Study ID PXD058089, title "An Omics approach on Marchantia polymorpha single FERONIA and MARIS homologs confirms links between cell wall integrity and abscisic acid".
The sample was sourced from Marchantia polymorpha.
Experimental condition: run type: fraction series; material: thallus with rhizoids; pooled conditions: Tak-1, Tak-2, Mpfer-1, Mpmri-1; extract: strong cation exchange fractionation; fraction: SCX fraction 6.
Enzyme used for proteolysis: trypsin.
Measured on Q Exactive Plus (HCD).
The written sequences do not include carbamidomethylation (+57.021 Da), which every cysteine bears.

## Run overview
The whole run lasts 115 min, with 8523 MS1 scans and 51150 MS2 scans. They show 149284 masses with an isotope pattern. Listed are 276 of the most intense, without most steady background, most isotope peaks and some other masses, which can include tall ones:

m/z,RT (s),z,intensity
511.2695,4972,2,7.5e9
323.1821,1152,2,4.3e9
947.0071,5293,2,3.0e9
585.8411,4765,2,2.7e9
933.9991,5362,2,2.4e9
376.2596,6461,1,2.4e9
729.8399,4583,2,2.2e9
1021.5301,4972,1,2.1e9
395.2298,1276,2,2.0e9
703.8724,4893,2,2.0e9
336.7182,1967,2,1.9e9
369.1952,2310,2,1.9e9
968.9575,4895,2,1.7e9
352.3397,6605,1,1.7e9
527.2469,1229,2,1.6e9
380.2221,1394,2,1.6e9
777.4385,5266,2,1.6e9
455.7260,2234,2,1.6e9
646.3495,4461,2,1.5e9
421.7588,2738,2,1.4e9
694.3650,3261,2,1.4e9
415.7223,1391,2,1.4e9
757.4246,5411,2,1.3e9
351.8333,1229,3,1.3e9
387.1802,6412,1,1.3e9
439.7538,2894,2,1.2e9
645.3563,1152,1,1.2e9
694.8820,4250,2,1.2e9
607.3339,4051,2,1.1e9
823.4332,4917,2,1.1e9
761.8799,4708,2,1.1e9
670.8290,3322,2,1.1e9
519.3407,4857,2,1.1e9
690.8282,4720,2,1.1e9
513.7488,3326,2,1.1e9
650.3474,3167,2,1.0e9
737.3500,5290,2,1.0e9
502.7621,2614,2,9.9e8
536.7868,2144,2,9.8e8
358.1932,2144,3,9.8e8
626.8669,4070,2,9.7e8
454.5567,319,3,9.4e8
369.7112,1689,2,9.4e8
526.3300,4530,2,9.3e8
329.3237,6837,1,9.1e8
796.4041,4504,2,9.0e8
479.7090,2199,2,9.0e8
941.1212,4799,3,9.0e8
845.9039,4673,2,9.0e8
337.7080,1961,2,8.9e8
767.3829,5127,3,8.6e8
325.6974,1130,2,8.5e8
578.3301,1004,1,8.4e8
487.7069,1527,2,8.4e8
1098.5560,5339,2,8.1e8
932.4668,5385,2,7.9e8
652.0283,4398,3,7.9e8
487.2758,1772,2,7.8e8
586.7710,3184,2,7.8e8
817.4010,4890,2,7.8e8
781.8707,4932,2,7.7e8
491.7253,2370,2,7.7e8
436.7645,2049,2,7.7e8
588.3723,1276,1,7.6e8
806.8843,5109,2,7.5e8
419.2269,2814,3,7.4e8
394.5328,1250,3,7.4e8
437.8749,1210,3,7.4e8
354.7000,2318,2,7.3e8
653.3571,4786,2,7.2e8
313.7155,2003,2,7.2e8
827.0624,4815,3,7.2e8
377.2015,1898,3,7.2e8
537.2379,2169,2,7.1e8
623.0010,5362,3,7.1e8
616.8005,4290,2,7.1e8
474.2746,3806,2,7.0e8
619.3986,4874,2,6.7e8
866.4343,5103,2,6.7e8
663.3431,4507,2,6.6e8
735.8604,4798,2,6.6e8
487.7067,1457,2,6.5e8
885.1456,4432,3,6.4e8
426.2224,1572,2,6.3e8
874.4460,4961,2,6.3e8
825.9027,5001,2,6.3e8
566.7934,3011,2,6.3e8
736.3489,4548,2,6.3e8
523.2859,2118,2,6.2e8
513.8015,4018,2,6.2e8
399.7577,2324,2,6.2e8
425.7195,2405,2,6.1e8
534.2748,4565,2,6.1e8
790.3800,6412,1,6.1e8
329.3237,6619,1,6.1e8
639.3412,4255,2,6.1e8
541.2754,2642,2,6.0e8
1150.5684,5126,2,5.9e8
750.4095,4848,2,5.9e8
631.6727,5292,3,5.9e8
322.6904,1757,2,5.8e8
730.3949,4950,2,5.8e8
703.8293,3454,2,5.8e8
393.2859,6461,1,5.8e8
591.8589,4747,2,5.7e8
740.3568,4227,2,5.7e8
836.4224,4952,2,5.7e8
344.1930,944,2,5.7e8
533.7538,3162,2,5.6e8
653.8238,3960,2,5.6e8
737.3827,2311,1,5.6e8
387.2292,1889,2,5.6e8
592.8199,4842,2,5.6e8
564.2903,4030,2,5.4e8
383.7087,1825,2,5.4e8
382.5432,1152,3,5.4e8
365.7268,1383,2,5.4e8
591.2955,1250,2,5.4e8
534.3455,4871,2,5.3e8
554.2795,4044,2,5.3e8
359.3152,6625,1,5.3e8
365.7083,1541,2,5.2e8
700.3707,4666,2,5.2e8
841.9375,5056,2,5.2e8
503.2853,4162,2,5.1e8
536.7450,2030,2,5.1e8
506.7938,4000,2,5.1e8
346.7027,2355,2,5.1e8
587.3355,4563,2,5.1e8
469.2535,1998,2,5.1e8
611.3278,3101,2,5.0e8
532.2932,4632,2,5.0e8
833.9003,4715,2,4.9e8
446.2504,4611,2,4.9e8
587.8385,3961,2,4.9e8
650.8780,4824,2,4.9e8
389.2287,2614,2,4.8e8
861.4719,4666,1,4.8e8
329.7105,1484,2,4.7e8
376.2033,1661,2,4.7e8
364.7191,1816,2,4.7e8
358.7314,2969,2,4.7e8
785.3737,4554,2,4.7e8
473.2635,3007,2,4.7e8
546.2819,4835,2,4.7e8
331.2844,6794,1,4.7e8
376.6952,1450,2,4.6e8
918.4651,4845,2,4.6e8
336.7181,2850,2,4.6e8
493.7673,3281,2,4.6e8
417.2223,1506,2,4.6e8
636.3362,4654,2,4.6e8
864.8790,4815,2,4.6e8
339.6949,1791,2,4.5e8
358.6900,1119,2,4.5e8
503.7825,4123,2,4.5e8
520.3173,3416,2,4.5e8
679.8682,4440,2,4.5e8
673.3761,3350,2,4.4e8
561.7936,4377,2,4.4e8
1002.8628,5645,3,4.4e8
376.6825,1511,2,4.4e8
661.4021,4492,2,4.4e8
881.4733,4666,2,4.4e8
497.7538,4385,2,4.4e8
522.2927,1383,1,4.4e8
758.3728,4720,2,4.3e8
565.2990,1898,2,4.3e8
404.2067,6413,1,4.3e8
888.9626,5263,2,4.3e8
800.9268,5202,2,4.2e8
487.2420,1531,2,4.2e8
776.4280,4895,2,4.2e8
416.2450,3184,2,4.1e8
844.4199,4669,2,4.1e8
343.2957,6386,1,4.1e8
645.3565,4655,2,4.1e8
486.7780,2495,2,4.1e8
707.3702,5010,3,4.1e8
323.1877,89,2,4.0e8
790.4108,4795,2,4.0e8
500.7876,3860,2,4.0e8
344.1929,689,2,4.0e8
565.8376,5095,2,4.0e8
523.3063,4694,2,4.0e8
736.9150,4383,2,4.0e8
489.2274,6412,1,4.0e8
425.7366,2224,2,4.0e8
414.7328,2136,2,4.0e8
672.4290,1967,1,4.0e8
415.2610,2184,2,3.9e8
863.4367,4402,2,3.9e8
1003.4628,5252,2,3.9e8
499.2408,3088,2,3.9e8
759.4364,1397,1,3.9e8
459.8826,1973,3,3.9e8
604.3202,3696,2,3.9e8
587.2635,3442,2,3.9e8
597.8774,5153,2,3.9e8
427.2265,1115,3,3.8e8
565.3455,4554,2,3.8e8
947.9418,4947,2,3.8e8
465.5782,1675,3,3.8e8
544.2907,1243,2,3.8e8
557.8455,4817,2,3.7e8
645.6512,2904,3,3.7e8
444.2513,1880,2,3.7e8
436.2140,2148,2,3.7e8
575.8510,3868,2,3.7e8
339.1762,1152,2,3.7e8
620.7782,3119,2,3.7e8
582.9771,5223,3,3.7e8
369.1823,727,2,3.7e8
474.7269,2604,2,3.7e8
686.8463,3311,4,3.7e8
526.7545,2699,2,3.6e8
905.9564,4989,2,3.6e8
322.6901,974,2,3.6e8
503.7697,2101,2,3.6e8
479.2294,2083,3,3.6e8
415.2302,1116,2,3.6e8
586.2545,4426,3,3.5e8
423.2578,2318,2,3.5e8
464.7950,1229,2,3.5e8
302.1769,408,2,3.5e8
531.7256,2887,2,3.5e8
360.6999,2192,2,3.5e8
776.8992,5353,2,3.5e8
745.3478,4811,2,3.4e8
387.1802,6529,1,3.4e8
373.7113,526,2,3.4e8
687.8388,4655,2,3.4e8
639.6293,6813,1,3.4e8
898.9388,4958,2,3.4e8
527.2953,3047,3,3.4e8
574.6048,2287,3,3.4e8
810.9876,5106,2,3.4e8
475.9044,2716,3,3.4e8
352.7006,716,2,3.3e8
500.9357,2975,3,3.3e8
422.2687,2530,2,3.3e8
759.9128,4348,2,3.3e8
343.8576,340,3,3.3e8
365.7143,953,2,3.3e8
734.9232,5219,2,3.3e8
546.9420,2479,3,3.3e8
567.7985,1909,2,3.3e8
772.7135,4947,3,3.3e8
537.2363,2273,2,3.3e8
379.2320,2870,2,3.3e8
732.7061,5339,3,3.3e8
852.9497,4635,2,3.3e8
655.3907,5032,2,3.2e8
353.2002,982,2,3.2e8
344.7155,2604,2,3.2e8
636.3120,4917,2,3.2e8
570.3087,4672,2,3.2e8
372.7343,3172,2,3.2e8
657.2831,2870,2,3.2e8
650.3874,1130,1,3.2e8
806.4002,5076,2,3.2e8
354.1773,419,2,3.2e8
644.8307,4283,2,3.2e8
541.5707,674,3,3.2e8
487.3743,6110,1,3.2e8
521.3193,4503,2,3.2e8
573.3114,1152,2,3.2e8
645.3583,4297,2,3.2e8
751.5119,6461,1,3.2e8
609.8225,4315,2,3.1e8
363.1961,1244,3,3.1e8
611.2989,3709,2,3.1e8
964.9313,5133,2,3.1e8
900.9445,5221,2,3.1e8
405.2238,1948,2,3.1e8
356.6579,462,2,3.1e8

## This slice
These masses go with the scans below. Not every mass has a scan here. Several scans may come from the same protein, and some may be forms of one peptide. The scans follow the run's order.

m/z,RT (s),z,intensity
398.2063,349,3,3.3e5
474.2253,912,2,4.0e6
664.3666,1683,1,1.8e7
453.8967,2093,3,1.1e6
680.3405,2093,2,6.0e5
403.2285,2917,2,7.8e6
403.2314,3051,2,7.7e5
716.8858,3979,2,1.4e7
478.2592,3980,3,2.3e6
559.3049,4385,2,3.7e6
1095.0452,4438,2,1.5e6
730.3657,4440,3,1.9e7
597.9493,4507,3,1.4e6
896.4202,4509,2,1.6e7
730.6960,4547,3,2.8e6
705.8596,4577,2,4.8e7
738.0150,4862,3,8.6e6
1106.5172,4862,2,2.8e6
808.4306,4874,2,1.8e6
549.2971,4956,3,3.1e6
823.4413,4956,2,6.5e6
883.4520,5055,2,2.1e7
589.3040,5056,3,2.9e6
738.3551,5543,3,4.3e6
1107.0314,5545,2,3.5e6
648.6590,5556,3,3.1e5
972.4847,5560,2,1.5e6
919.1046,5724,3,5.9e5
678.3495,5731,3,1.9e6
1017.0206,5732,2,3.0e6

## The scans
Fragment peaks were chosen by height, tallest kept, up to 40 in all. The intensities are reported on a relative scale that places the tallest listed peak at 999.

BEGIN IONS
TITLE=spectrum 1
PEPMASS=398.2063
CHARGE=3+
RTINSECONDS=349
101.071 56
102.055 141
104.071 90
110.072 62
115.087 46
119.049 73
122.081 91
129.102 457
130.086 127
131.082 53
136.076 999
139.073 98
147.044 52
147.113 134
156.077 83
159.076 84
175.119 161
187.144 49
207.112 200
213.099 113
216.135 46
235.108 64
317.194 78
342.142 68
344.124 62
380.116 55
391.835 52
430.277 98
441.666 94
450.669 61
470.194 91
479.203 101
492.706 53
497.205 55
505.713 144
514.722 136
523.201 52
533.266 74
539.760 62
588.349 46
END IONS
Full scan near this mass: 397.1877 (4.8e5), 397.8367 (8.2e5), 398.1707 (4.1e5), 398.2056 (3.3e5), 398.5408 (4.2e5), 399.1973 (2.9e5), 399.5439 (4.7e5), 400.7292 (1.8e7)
Sequences that fit:
1. ITSNDKGAETR with an M+1 precursor (possible)
Source protein: EF-hand domain-containing protein (AXG93_1217s1430, A0A176VU86), if the peptide is right
Interpreted peaks: immonium E = 102.055, y_1+ = 175.119, a_2+ = 187.144, y_5+ = 533.266, y_10++ = 539.760

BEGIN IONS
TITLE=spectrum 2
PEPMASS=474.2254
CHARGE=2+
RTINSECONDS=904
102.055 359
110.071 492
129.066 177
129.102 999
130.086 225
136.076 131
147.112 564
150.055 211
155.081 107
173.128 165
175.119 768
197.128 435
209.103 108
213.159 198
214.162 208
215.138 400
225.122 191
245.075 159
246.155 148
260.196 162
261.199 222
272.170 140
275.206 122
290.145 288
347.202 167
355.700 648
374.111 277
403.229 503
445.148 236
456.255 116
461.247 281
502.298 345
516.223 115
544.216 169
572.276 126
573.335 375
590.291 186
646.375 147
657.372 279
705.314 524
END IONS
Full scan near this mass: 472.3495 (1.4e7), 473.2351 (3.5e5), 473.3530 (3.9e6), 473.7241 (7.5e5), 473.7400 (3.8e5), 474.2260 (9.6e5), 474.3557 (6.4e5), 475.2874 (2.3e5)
Sequences that fit:
1. ELDENTAR (confident)
Source protein: aspartate-semialdehyde dehydrogenase (AXG93_369s1070, A0A176VTS1)
Interpreted peaks: a_1+ = 102.055, y_1+ = 175.119, a_2+ = 215.138, b_2-H2O+ = 225.122, y_2+ = 246.155, y_3+ = 347.202, y_4+ = 461.247, y_5-H2O+ = 572.276, y_5+ = 590.291, y_6+ = 705.314

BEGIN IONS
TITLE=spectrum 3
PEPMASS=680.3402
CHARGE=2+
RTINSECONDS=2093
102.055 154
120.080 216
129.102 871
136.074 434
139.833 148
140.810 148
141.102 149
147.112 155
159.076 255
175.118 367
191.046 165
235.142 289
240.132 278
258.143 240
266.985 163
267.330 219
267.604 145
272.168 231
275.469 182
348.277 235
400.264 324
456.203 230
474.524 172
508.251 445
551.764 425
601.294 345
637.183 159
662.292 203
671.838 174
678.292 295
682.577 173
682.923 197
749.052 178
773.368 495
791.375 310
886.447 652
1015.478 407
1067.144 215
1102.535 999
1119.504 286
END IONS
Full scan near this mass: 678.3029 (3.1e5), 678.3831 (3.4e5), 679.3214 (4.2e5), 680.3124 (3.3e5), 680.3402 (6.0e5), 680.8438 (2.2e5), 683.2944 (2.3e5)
Sequences that fit:
1. ASVSEIEEDKPR (confident)
Source protein: EF-hand domain-containing protein (AXG93_1217s1430, A0A176VU86)
Interpreted peaks: immonium E = 102.055, b_2+ = 159.076, y_1+ = 175.118, b_3-H2O+ = 240.132, b_3+ = 258.143, y_2+ = 272.168, y_3+ = 400.264, b_5-H2O+ = 456.203, y_8++ = 508.251, y_9++ = 551.764, y_10++ = 601.294, p-NH3++ = 671.838, y_6+ = 773.368, y_7+ = 886.447, y_8+ = 1015.478, y_9+ = 1102.535

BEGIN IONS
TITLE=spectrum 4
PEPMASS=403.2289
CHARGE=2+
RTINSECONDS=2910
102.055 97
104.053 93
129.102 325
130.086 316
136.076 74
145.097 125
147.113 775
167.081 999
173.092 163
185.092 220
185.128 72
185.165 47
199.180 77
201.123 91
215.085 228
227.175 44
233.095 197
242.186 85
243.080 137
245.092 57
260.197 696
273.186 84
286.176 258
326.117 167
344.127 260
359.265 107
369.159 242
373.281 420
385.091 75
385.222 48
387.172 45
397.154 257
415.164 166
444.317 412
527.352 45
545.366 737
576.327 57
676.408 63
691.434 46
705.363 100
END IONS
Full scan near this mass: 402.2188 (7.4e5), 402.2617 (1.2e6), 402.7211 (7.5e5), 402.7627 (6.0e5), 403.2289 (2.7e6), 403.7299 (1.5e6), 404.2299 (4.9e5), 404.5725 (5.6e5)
Sequences that fit:
1. EMTALLK (confident)
Source protein: glycerol-3-phosphate 1-O-acyltransferase (AXG93_2402s1280, A0A176VTE1)
Interpreted peaks: a_1+ = 102.055, immonium M = 104.053, y_1-H2O+ = 129.102, y_1-NH3+ = 130.086, internal TA-CO = 145.097, y_1+ = 147.113, internal TA = 173.092, internal AL = 185.128, internal LL-CO = 199.180, internal LL = 227.175, a_2+ = 233.095, y_2-H2O+ = 242.186, b_2-H2O+ = 243.080, y_2+ = 260.197, y_5++ = 273.186, internal TAL = 286.176, b_3-H2O+ = 344.127, y_3+ = 373.281, b_4-H2O+ = 415.164, y_4+ = 444.317, y_5-H2O+ = 527.352, y_5+ = 545.366, y_6+ = 676.408

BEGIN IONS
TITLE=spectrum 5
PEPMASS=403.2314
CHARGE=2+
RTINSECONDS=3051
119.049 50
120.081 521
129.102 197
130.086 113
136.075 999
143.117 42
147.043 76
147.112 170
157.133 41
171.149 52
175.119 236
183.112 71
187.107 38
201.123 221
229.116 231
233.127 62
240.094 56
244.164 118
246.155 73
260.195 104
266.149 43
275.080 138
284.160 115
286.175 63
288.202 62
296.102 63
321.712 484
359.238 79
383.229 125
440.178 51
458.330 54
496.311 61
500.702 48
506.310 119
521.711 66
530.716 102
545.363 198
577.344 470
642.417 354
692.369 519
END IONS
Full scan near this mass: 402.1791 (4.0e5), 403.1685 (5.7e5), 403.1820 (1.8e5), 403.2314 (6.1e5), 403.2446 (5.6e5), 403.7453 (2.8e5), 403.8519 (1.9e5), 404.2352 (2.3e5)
Sequences that fit:
1. LDAFLAR (possible)
2. IDAFIAR (possible)
I/L variants: identical fragment masses.
Source protein: peroxidase (AXG93_2786s1040, A0A176W572)
Interpreted peaks under the best match: immonium F = 120.081, y_1+ = 175.119, a_2+ = 201.123, b_2+ = 229.116, y_2+ = 246.155, y_3+ = 359.238, y_4+ = 506.310, y_5+ = 577.344, y_6+ = 692.369

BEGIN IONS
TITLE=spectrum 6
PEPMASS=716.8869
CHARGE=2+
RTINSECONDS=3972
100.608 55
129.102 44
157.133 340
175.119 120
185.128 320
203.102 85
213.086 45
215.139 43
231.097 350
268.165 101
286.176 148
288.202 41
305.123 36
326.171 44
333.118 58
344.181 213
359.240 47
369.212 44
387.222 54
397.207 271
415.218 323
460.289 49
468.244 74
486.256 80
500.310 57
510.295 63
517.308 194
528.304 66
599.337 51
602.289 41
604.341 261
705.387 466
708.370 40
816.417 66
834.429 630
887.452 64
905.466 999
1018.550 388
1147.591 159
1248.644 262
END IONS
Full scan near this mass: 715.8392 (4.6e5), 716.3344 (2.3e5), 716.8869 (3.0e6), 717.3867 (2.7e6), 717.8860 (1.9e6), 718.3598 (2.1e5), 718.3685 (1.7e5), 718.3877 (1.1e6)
Sequences that fit:
1. AITELAETSGTALR (confident)
Source protein: glycerol-3-phosphate 1-O-acyltransferase (AXG93_2402s1280, A0A176VTE1)
Interpreted peaks: a_2+ = 157.133, y_1+ = 175.119, b_2+ = 185.128, internal TE-CO = 203.102, internal TE-H2O = 213.086, internal IT = 215.139, internal TE = 231.097, b_3-H2O+ = 268.165, b_3+ = 286.176, y_2+ = 288.202, internal ITE-H2O = 326.171, internal ITE = 344.181, y_3+ = 359.240, a_4+ = 387.222, b_4-H2O+ = 397.207, b_4+ = 415.218, y_4+ = 460.289, a_5+ = 500.310, b_5-H2O+ = 510.295, y_5+ = 517.308, b_5+ = 528.304, b_6+ = 599.337, y_6+ = 604.341, y_7+ = 705.387, p-NH3++ = 708.370, y_8-H2O+ = 816.417, y_8+ = 834.429, y_9-H2O+ = 887.452, y_9+ = 905.466, y_10+ = 1018.550, y_11+ = 1147.591, y_12+ = 1248.644

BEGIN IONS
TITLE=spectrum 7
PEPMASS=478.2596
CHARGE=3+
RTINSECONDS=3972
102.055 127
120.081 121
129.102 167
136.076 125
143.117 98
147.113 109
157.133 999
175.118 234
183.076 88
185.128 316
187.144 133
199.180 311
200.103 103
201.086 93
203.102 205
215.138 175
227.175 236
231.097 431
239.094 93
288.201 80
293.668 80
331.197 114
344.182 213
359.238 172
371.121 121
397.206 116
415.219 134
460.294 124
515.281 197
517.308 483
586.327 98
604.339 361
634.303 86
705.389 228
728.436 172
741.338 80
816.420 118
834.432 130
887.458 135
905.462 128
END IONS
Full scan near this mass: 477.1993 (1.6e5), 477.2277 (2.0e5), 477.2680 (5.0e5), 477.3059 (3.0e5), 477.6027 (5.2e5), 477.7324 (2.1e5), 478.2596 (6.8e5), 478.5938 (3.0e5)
The same neutral mass as scan 6, in a different charge state and at about the same time. Recurring here: that scan's y_2+, y_3+, y_4+, y_5+, y_6+, y_7+, y_8+ and y_9+.
Sequences that fit:
1. AITELAETSGTALR (confident)
Source protein: glycerol-3-phosphate 1-O-acyltransferase (AXG93_2402s1280, A0A176VTE1)
Interpreted peaks: immonium E = 102.055, a_2+ = 157.133, y_1+ = 175.118, internal AE-H2O = 183.076, b_2+ = 185.128, internal IT-CO = 187.144, internal AE = 201.086, internal TE-CO = 203.102, internal IT = 215.138, internal TE = 231.097, y_2+ = 288.201, y_6-H2O++ = 293.668, internal ITE = 344.182, y_3+ = 359.238, b_4-H2O+ = 397.206, b_4+ = 415.219, y_4+ = 460.294, y_5+ = 517.308, y_6-H2O+ = 586.327, y_6+ = 604.339, y_7+ = 705.389, y_8-H2O+ = 816.420, y_8+ = 834.432, y_9-H2O+ = 887.458, y_9+ = 905.462

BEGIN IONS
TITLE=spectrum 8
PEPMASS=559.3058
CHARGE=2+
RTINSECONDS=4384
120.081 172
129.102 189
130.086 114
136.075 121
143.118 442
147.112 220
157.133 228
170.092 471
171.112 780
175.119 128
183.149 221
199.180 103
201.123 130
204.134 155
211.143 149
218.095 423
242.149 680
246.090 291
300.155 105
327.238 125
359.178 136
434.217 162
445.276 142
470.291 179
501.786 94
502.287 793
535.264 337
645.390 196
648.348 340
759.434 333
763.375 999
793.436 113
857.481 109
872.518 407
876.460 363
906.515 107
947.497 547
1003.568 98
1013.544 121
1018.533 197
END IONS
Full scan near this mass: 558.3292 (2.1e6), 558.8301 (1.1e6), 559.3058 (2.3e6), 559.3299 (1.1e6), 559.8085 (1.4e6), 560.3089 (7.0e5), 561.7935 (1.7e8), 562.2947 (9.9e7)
Sequences that fit:
1. VAAIDLTAMGR (confident)
Source protein: AB hydrolase-1 domain-containing protein (AXG93_2528s1930, A0A176WRB1)
Interpreted peaks: a_2+ = 143.118, b_2+ = 171.112, y_1+ = 175.119, b_3+ = 242.149, internal AID = 300.155, y_4+ = 434.217, y_5+ = 535.264, y_6+ = 648.348, y_7+ = 763.375, y_8+ = 876.460, y_9+ = 947.497, y_10+ = 1018.533

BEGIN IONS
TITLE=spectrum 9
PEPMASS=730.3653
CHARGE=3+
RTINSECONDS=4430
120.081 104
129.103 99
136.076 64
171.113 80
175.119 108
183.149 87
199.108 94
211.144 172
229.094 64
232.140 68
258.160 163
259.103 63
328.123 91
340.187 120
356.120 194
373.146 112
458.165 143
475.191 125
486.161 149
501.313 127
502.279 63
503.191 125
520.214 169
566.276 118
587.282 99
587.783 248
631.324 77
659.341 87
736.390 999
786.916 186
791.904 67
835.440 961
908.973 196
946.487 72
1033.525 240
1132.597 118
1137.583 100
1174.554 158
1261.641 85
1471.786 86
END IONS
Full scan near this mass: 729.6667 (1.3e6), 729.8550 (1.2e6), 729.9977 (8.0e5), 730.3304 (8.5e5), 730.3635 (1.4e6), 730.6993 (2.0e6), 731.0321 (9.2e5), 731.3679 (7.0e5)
Sequences that fit:
1. SGNNFPTPLEVSSKDDVAVGR (confident)
Source protein: aspartate-semialdehyde dehydrogenase (AXG93_369s1070, A0A176VTS1)
Interpreted peaks: immonium F = 120.081, internal VA = 171.113, y_1+ = 175.119, internal PL-CO = 183.149, internal PT = 199.108, internal PL = 211.144, internal NN = 229.094, y_2+ = 232.140, b_3+ = 259.103, internal PLE = 340.187, b_4-NH3+ = 356.120, b_4+ = 373.146, y_5+ = 501.313, b_5-NH3+ = 503.191, b_5+ = 520.214, y_12++ = 631.324, y_14++ = 736.390, y_15++ = 786.916, y_16++ = 835.440, y_17++ = 908.973, y_9+ = 946.487, y_10+ = 1033.525, y_11+ = 1132.597, y_12+ = 1261.641, y_14+ = 1471.786

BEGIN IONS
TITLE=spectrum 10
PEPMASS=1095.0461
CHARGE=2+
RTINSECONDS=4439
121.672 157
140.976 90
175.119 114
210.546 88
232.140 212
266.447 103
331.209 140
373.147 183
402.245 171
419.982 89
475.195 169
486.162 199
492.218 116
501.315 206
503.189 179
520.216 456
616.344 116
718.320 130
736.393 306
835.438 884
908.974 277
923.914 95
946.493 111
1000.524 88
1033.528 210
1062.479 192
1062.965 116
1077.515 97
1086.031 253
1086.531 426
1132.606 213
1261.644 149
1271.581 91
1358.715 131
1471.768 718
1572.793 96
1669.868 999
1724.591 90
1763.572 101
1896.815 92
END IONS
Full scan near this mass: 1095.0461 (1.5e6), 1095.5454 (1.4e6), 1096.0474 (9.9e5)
The same neutral mass as scan 9, at another charge and at about the same time. Shared peaks include scan 9's y_9+, y_10+, y_11+, y_12+, y_14+, y_14++, y_16++ and y_17++.
Sequences that fit:
1. SGNNFPTPLEVSSKDDVAVGR (confident)
Source protein: aspartate-semialdehyde dehydrogenase (AXG93_369s1070, A0A176VTS1)
Interpreted peaks: y_1+ = 175.119, y_2+ = 232.140, y_3+ = 331.209, b_4+ = 373.147, y_4+ = 402.245, a_5+ = 492.218, y_5+ = 501.315, b_5-NH3+ = 503.189, b_5+ = 520.216, y_6+ = 616.344, b_7+ = 718.320, y_14++ = 736.393, y_16++ = 835.438, y_17++ = 908.974, y_9+ = 946.493, y_10+ = 1033.528, p-H2O++ = 1086.031, p-NH3++ = 1086.531, y_11+ = 1132.606, y_12+ = 1261.644, y_14+ = 1471.768, y_16+ = 1669.868

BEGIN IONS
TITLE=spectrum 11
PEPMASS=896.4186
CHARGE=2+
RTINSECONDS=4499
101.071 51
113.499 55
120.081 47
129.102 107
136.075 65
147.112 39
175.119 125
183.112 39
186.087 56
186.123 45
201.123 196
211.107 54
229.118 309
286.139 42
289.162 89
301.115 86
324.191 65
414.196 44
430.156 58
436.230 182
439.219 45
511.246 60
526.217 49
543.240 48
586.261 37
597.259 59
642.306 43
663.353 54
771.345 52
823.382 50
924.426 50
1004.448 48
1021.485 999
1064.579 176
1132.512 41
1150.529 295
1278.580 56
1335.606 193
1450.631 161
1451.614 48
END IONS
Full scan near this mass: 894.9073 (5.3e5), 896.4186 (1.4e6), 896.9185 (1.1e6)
Sequences that fit:
1. EVLDGQEPTCNIFNR (confident)
Source protein: aspartate-semialdehyde dehydrogenase (AXG93_369s1070, A0A176VTS1)
Interpreted peaks: immonium Q = 101.071, immonium F = 120.081, y_1+ = 175.119, internal GQ = 186.087, a_2+ = 201.123, b_2-H2O+ = 211.107, b_2+ = 229.118, internal LDG = 286.139, y_2+ = 289.162, internal DGQ = 301.115, b_3-H2O+ = 324.191, internal LDGQ = 414.196, internal DGQE = 430.156, y_3+ = 436.230, b_4-H2O+ = 439.219, y_8++ = 511.246, internal PTCNI = 586.261, b_6+ = 642.306, y_5+ = 663.353, b_7+ = 771.345, y_6+ = 823.382, y_7+ = 924.426, y_8+ = 1021.485, y_9-H2O+ = 1132.512, y_9+ = 1150.529, y_10+ = 1278.580, y_11+ = 1335.606, y_12+ = 1450.631

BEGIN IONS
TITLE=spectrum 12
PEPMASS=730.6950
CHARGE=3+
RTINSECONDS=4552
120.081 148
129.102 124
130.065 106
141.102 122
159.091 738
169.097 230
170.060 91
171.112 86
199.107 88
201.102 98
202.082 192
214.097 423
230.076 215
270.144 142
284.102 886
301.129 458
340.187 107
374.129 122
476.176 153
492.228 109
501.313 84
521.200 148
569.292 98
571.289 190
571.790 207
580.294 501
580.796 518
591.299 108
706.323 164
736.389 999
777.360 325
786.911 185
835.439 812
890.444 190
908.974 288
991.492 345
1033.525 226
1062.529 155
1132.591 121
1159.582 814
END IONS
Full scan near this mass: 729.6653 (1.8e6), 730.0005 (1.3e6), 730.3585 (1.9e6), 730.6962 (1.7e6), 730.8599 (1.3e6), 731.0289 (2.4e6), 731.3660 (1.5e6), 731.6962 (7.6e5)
Sequences that fit:
1. SGN(+0.98)NFPTPLEVSSKDDVAVGR (possible)
2. SGNN(+0.98)FPTPLEVSSKDDVAVGR (possible)
These differ only in where the modification sits.
Source protein: aspartate-semialdehyde dehydrogenase (AXG93_369s1070, A0A176VTS1)
Interpreted peaks under the best match: immonium F = 120.081, internal PLE = 340.187, b_4+ = 374.129, y_5+ = 501.313, b_5+ = 521.200, y_14++ = 736.389, y_15++ = 786.911, y_16++ = 835.439, y_17++ = 908.974, y_10+ = 1033.525, y_11+ = 1132.591

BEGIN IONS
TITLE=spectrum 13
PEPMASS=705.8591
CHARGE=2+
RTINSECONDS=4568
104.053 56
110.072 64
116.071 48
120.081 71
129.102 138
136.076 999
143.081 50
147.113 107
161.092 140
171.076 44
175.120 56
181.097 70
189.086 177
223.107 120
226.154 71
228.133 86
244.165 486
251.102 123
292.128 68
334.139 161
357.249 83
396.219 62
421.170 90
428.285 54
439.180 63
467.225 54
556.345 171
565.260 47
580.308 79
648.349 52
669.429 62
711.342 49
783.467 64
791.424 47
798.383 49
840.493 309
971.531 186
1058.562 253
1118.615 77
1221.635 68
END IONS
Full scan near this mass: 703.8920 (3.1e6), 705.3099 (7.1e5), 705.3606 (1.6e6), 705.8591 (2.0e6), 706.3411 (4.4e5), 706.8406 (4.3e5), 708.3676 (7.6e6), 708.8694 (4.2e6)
Sequences that fit:
1. TSYSMGNLGAALPK with an M+1 precursor (probable)
Interpreted peaks: immonium M = 104.053, y_1-H2O+ = 129.102, immonium Y = 136.076, internal AA = 143.081, y_1+ = 147.113, a_2+ = 161.092, b_2-H2O+ = 171.076, b_2+ = 189.086, internal SY-CO = 223.107, y_2-H2O+ = 226.154, internal NL = 228.133, y_2+ = 244.165, internal SY = 251.102, b_3-H2O+ = 334.139, y_3+ = 357.249, b_4-H2O+ = 421.170, y_4+ = 428.285, b_4+ = 439.180, y_6+ = 556.345, y_7+ = 669.429, y_8+ = 783.467, y_9+ = 840.493, y_10+ = 971.531, y_11+ = 1058.562, y_12+ = 1221.635

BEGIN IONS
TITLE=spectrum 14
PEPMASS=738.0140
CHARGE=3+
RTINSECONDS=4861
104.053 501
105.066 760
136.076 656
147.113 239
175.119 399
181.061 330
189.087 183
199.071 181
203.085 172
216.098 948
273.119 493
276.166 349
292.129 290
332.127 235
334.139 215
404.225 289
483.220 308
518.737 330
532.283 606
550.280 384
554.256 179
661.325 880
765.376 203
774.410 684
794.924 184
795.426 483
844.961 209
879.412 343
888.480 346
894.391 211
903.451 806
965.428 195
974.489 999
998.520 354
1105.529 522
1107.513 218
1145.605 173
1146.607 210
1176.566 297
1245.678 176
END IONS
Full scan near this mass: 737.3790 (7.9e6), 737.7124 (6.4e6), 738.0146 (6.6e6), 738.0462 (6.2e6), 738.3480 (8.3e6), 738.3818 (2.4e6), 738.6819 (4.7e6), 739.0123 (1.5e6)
Sequences that fit:
1. STYQAASGAGAAAMAELEQQTR (confident)
Source protein: aspartate-semialdehyde dehydrogenase (AXG93_369s1070, A0A176VTS1)
Interpreted peaks: immonium M = 104.053, immonium Y = 136.076, y_1+ = 175.119, b_2+ = 189.087, internal AM = 203.085, internal ASG = 216.098, internal SGAG = 273.119, y_2+ = 276.166, internal YQ = 292.129, internal MAE = 332.127, b_3-H2O+ = 334.139, y_3+ = 404.225, y_4+ = 532.283, y_5+ = 661.325, y_6+ = 774.410, b_10+ = 894.391, y_7+ = 903.451, b_11+ = 965.428, y_8+ = 974.489, y_9+ = 1105.529, b_13+ = 1107.513, y_10+ = 1176.566

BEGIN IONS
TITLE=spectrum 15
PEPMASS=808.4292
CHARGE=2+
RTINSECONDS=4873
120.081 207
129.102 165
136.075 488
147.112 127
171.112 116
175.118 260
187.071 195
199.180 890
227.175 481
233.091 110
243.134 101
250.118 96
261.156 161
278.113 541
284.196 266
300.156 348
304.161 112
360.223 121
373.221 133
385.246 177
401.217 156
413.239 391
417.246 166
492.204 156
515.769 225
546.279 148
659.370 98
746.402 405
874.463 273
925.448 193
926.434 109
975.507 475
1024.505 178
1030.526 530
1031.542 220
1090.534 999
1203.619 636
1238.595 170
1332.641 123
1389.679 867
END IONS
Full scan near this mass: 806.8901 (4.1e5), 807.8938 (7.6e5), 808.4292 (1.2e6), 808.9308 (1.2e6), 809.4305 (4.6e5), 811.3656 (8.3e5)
Sequences that fit:
1. LLGEIDTQSLEIER (confident)
Source protein: Uncharacterized protein (AXG93_632s1160, A0A176WKB7)
Interpreted peaks: internal LG = 171.112, y_1+ = 175.118, internal GE = 187.071, a_2+ = 199.180, b_2+ = 227.175, internal EI = 243.134, b_3+ = 284.196, internal LGE = 300.156, y_2+ = 304.161, a_4+ = 385.246, b_4+ = 413.239, y_3+ = 417.246, y_5+ = 659.370, y_6+ = 746.402, y_7+ = 874.463, y_8+ = 975.507, y_9+ = 1090.534, y_10+ = 1203.619, y_12+ = 1389.679

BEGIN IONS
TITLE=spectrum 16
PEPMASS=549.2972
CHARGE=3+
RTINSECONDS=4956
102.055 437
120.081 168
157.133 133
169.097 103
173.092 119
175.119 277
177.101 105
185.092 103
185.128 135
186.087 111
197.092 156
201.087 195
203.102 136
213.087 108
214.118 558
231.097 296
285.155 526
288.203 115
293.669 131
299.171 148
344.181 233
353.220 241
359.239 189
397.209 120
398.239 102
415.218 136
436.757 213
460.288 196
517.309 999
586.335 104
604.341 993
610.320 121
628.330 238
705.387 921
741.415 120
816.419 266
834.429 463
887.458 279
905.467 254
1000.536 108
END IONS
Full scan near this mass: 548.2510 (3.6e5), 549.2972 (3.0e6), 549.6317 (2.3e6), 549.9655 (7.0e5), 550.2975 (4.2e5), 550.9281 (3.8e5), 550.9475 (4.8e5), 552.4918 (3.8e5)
Against scan 6, this peptide measures about 213.11 Da heavier. Shared peaks include scan 6's y_2+, y_3+, y_4+, y_5+, y_6+, y_7+, y_8+ and y_9+. Moved by the same mass: that scan's b_2+ to 398.239 (b_4+ here), b_4+ to 628.330 (b_6+ here), b_5+ to 741.415 (b_7+ here).
Sequences that fit:
1. VNAITELAETSGTALR (confident)
Source protein: glycerol-3-phosphate 1-O-acyltransferase (AXG93_2402s1280, A0A176VTE1)
Interpreted peaks: immonium E = 102.055, internal AI-CO = 157.133, internal TA = 173.092, y_1+ = 175.119, internal AI = 185.128, internal NA = 186.087, b_2-NH3+ = 197.092, internal AE = 201.087, internal TE-CO = 203.102, internal TE-H2O = 213.087, b_2+ = 214.118, internal TE = 231.097, b_3+ = 285.155, y_2+ = 288.203, y_6-H2O++ = 293.669, internal NAI = 299.171, internal ITE = 344.181, y_3+ = 359.239, b_4+ = 398.239, internal AITE = 415.218, y_4+ = 460.288, y_5+ = 517.309, y_6-H2O+ = 586.335, y_6+ = 604.341, b_6-H2O+ = 610.320, b_6+ = 628.330, y_7+ = 705.387, b_7+ = 741.415, y_8-H2O+ = 816.419, y_8+ = 834.429, y_9-H2O+ = 887.458, y_9+ = 905.467, y_10-H2O+ = 1000.536

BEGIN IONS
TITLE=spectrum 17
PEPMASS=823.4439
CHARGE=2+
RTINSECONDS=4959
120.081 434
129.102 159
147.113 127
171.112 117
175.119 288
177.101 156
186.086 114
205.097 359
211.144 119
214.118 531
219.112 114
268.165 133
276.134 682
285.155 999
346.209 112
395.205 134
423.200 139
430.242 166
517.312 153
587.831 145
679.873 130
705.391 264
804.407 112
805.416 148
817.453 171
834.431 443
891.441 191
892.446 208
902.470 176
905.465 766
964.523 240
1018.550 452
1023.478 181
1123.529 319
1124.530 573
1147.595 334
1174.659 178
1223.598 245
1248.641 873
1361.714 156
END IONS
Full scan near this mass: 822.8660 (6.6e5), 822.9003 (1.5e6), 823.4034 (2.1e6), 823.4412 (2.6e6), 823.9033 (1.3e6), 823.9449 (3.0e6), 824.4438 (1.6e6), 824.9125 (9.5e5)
The same neutral mass as scan 16, at another charge and at about the same time. Recurring here: that scan's b_2+, b_3+, y_1+, y_5+, y_7+, y_8+ and y_9+.
Sequences that fit:
1. VNAITELAETSGTALR (confident)
Source protein: glycerol-3-phosphate 1-O-acyltransferase (AXG93_2402s1280, A0A176VTE1)
Interpreted peaks: y_1+ = 175.119, internal NA = 186.086, b_2+ = 214.118, b_3+ = 285.155, y_5+ = 517.312, y_7+ = 705.391, y_8+ = 834.431, y_9+ = 905.465, y_10+ = 1018.550, y_11+ = 1147.595, y_12+ = 1248.641, y_13+ = 1361.714
Probably co-isolated: GFAFVTMSTVEEAQK [z=2] - y_1+ = 147.113, b_2+ = 205.097, b_3+ = 276.134, y_3+ = 346.209, b_4+ = 423.200, y_7+ = 804.407, y_8+ = 891.441, y_10+ = 1123.529

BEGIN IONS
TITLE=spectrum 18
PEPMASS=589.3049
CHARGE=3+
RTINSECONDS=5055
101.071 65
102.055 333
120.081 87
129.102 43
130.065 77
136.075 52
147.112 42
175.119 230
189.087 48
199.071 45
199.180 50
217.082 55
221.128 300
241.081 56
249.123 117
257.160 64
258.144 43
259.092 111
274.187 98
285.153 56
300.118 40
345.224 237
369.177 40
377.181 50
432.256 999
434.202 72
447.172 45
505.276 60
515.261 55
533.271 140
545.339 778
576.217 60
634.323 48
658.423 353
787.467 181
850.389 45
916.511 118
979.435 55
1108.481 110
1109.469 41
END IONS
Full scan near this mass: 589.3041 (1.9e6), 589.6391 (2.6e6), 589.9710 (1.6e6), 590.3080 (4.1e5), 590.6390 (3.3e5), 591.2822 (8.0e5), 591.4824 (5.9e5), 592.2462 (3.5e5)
Sequences that fit:
1. TFQGVTSEEELLSAVR (confident)
Source protein: glycerol-3-phosphate 1-O-acyltransferase (AXG93_2402s1280, A0A176VTE1)
Interpreted peaks: immonium Q = 101.071, immonium E = 102.055, immonium F = 120.081, y_1+ = 175.119, internal TS = 189.087, internal SE-H2O = 199.071, internal SE = 217.082, a_2+ = 221.128, internal EE-H2O = 241.081, b_2+ = 249.123, y_2-NH3+ = 257.160, internal GVT = 258.144, internal EE = 259.092, y_2+ = 274.187, internal QGV = 285.153, y_3+ = 345.224, b_3+ = 377.181, y_4+ = 432.256, b_4+ = 434.202, internal TSEE = 447.172, a_5+ = 505.276, b_5-H2O+ = 515.261, b_5+ = 533.271, y_5+ = 545.339, b_6+ = 634.323, y_6+ = 658.423, y_7+ = 787.467, b_8+ = 850.389, y_8+ = 916.511, b_9+ = 979.435, b_10+ = 1108.481

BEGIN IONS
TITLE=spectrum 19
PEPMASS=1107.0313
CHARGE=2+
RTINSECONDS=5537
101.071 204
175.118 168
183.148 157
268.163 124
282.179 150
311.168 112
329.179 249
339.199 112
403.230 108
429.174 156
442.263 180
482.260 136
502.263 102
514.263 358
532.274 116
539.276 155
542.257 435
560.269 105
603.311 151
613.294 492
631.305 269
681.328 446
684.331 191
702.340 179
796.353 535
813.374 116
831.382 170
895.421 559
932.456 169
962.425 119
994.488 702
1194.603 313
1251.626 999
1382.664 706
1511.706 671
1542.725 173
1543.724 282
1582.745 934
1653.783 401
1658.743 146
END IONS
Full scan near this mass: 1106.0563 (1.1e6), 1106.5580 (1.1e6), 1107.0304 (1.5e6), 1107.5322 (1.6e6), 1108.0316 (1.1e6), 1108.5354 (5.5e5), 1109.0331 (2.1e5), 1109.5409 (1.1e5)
Sequences that fit:
1. EYGPLAAEMGSIVVDNSSAFR (confident)
Source protein: aspartate-semialdehyde dehydrogenase (AXG93_369s1070, A0A176VTS1)
Interpreted peaks: y_1+ = 175.118, internal GPL = 268.163, internal PLA = 282.179, internal GPLA = 339.199, b_4-H2O+ = 429.174, internal PLAAE = 482.260, a_5+ = 532.274, b_5-H2O+ = 542.257, b_5+ = 560.269, a_6+ = 603.311, b_6-H2O+ = 613.294, b_6+ = 631.305, y_6+ = 681.328, b_7-H2O+ = 684.331, b_7+ = 702.340, y_7+ = 796.353, b_8-H2O+ = 813.374, b_8+ = 831.382, y_8+ = 895.421, y_18++ = 932.456, b_9+ = 962.425, y_9+ = 994.488, y_11+ = 1194.603, y_12+ = 1251.626, y_13+ = 1382.664, y_14+ = 1511.706, y_15+ = 1582.745, y_16+ = 1653.783

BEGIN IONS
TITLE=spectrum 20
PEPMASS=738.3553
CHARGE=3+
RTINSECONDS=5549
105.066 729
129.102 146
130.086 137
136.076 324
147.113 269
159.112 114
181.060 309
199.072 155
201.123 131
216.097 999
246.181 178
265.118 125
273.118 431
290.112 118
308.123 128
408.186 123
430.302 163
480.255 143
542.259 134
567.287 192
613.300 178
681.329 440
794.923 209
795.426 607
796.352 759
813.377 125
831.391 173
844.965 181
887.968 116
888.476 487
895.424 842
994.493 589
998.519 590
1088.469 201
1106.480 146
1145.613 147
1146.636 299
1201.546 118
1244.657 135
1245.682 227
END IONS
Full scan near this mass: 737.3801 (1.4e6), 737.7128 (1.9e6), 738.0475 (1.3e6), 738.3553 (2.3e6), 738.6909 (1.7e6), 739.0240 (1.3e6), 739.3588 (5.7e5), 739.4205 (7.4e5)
Same neutral mass as scan 19, in a different charge state and at about the same time. Recurring here: that scan's b_8+, y_6+, y_7+, y_8+ and y_9+.
Sequences that fit:
1. EYGPLAAEMGSIVVDNSSAFR (probable)
Source protein: aspartate-semialdehyde dehydrogenase (AXG93_369s1070, A0A176VTS1)
Interpreted peaks: immonium Y = 136.076, a_2+ = 265.118, y_4+ = 480.255, b_5-H2O+ = 542.259, y_5+ = 567.287, b_6-H2O+ = 613.300, y_6+ = 681.329, y_7+ = 796.352, b_8-H2O+ = 813.377, b_8+ = 831.391, y_8+ = 895.424, y_9+ = 994.493, b_11-H2O+ = 1088.469, b_11+ = 1106.480, b_12-H2O+ = 1201.546

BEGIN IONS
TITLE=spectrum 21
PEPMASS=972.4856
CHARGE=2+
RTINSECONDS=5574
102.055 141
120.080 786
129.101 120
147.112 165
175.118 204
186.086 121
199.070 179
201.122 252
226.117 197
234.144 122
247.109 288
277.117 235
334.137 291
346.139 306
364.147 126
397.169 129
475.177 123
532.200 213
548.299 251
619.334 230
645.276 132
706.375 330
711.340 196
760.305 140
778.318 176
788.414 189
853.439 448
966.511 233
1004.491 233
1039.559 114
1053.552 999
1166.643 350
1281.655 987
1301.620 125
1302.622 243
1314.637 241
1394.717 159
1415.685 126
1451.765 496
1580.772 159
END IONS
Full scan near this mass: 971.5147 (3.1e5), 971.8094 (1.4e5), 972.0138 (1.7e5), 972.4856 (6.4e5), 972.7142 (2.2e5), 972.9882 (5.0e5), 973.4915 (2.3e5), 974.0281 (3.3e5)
Sequences that fit:
1. ESFEGIDISLFSAGGSISK (confident)
Source protein: aspartate-semialdehyde dehydrogenase (AXG93_369s1070, A0A176VTS1)
Interpreted peaks: a_1+ = 102.055, immonium F = 120.080, y_1-H2O+ = 129.101, y_1+ = 147.112, internal AGG = 186.086, b_2-H2O+ = 199.070, internal IS = 201.122, y_2+ = 234.144, internal FE = 277.117, internal FEG = 334.137, b_3-H2O+ = 346.139, b_3+ = 364.147, b_4-H2O+ = 475.177, b_5-H2O+ = 532.200, y_6+ = 548.299, y_7+ = 619.334, b_6-H2O+ = 645.276, y_8+ = 706.375, b_7-H2O+ = 760.305, b_7+ = 778.318, y_9+ = 853.439, y_10+ = 966.511, y_11+ = 1053.552, y_12+ = 1166.643, y_13+ = 1281.655, y_14+ = 1394.717, y_15+ = 1451.765

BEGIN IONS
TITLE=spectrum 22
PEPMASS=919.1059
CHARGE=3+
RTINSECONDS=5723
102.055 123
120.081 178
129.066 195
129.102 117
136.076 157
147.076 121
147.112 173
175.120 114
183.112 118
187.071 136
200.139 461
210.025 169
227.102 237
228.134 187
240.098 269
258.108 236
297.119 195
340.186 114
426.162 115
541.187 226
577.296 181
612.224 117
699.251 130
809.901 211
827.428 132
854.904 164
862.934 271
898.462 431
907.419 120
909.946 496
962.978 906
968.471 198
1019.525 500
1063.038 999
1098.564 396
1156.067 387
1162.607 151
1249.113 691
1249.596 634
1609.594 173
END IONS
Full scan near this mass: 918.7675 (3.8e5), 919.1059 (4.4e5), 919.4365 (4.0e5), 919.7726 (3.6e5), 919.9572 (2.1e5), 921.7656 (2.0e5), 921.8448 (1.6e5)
Sequences that fit:
1. EQGEDASIEAAVEAIGECLREPAGPR with an M+1 precursor (probable)
Source protein: TPM domain-containing protein (AXG93_500s1020, A0A176WU07)
Interpreted peaks: a_1+ = 102.055, internal AG = 129.066, y_1+ = 175.120, internal GE = 187.071, internal EP = 227.102, b_2-H2O+ = 240.098, b_2+ = 258.108, b_3-H2O+ = 297.119, b_4-H2O+ = 426.162, b_5-H2O+ = 541.187, b_6-H2O+ = 612.224, b_7-H2O+ = 699.251, y_15++ = 827.428, y_16++ = 862.934, y_17++ = 898.462, y_18++ = 962.978, y_19++ = 1019.525, y_20++ = 1063.038, y_21++ = 1098.564, y_22++ = 1156.067, y_24++ = 1249.113

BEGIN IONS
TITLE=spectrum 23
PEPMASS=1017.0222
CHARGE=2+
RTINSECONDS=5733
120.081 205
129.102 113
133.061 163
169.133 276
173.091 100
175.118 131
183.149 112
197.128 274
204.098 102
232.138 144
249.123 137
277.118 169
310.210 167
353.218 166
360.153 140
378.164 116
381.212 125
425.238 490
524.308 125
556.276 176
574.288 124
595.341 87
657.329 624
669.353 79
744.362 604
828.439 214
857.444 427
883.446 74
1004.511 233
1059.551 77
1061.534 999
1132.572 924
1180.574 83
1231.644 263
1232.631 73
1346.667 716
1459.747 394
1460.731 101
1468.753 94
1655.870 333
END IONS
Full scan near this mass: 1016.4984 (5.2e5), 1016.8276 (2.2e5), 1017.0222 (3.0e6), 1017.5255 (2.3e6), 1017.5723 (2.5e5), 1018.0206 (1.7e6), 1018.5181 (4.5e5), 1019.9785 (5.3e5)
Sequences that fit:
1. EFTPVIDVAGFLSPAQEGR (confident)
Source protein: TPM domain-containing protein (AXG93_500s1020, A0A176WU07)
Interpreted peaks: immonium F = 120.081, internal PV-CO = 169.133, y_1+ = 175.118, internal PV = 197.128, y_2+ = 232.138, a_2+ = 249.123, b_2+ = 277.118, internal PVI = 310.210, b_3-H2O+ = 360.153, b_3+ = 378.164, internal PVID = 425.238, internal PVIDV = 524.308, b_5-H2O+ = 556.276, b_5+ = 574.288, internal PVIDVA = 595.341, y_6+ = 657.329, b_6-H2O+ = 669.353, y_7+ = 744.362, y_16++ = 828.439, y_8+ = 857.444, b_8-H2O+ = 883.446, y_9+ = 1004.511, y_10+ = 1061.534, y_11+ = 1132.572, y_12+ = 1231.644, y_13+ = 1346.667, y_14+ = 1459.747, y_16+ = 1655.870

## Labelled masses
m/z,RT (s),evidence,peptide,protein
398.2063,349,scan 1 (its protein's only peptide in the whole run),ITSNDKGAETR with an M+1 precursor (uncertain),"EF-hand domain-containing protein (A0A176VU86), if the peptide is right (rests on one peptide)"
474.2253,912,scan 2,ELDENTAR,aspartate-semialdehyde dehydrogenase (A0A176VTS1)
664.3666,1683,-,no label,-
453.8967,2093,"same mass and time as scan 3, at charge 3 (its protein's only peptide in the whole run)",ASVSEIEEDKPR,EF-hand domain-containing protein (A0A176VU86) (rests on one peptide)
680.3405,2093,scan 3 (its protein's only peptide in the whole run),ASVSEIEEDKPR,EF-hand domain-containing protein (A0A176VU86) (rests on one peptide)
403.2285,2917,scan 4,EMTALLK,glycerol-3-phosphate 1-O-acyltransferase (A0A176VTE1)
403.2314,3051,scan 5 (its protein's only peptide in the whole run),LDAFLAR (I or L uncertain),peroxidase (A0A176W572) (rests on one peptide)
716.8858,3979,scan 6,AITELAETSGTALR,glycerol-3-phosphate 1-O-acyltransferase (A0A176VTE1)
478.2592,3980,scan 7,AITELAETSGTALR,glycerol-3-phosphate 1-O-acyltransferase (A0A176VTE1)
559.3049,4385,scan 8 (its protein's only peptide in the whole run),VAAIDLTAMGR,AB hydrolase-1 domain-containing protein (A0A176WRB1) (rests on one peptide)
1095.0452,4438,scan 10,SGNNFPTPLEVSSKDDVAVGR,aspartate-semialdehyde dehydrogenase (A0A176VTS1)
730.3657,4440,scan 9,SGNNFPTPLEVSSKDDVAVGR,aspartate-semialdehyde dehydrogenase (A0A176VTS1)
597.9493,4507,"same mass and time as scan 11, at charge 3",EVLDGQEPTCNIFNR,aspartate-semialdehyde dehydrogenase (A0A176VTS1)
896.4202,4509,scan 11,EVLDGQEPTCNIFNR,aspartate-semialdehyde dehydrogenase (A0A176VTS1)
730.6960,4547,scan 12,SGN(+0.98)NFPTPLEVSSKDDVAVGR (site uncertain),aspartate-semialdehyde dehydrogenase (A0A176VTS1)
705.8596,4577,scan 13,TSYSMGNLGAALPK with an M+1 precursor,-
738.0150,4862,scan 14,STYQAASGAGAAAMAELEQQTR,aspartate-semialdehyde dehydrogenase (A0A176VTS1)
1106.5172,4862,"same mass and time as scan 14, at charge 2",STYQAASGAGAAAMAELEQQTR,aspartate-semialdehyde dehydrogenase (A0A176VTS1)
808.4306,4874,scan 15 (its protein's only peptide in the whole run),LLGEIDTQSLEIER,Uncharacterized protein (A0A176WKB7) (rests on one peptide)
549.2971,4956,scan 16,VNAITELAETSGTALR,glycerol-3-phosphate 1-O-acyltransferase (A0A176VTE1)
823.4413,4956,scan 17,VNAITELAETSGTALR,glycerol-3-phosphate 1-O-acyltransferase (A0A176VTE1)
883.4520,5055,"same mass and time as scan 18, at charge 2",TFQGVTSEEELLSAVR,glycerol-3-phosphate 1-O-acyltransferase (A0A176VTE1)
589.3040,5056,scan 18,TFQGVTSEEELLSAVR,glycerol-3-phosphate 1-O-acyltransferase (A0A176VTE1)
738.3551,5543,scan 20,EYGPLAAEMGSIVVDNSSAFR,aspartate-semialdehyde dehydrogenase (A0A176VTS1)
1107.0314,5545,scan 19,EYGPLAAEMGSIVVDNSSAFR,aspartate-semialdehyde dehydrogenase (A0A176VTS1)
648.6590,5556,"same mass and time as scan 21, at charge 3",ESFEGIDISLFSAGGSISK,aspartate-semialdehyde dehydrogenase (A0A176VTS1)
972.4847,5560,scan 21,ESFEGIDISLFSAGGSISK,aspartate-semialdehyde dehydrogenase (A0A176VTS1)
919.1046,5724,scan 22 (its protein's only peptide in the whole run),EQGEDASIEAAVEAIGECLREPAGPR with an M+1 precursor,TPM domain-containing protein (A0A176WU07) (rests on one peptide)
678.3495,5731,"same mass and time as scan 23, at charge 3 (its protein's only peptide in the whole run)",EFTPVIDVAGFLSPAQEGR,TPM domain-containing protein (A0A176WU07) (rests on one peptide)
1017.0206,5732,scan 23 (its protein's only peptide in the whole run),EFTPVIDVAGFLSPAQEGR,TPM domain-containing protein (A0A176WU07) (rests on one peptide)

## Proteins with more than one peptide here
- Scans 2, 9, 10, 11, 12, 14, 19, 20 and 21: 6 peptides of aspartate-semialdehyde dehydrogenase (AXG93_369s1070, A0A176VTS1). These scans cover residues 218-257, 316-352, 416-423 and 439-459 of its 497 residues.
- Scans 4, 6, 7, 16, 17 and 18: 4 peptides of glycerol-3-phosphate 1-O-acyltransferase (AXG93_2402s1280, A0A176VTE1). These scans cover residues 76-91, 119-134 and 327-333 of its 496 residues.
- Scans 22 and 23: 2 peptides of TPM domain-containing protein (AXG93_500s1020, A0A176WU07). These scans cover residues 24-42 and 128-153 of its 159 residues.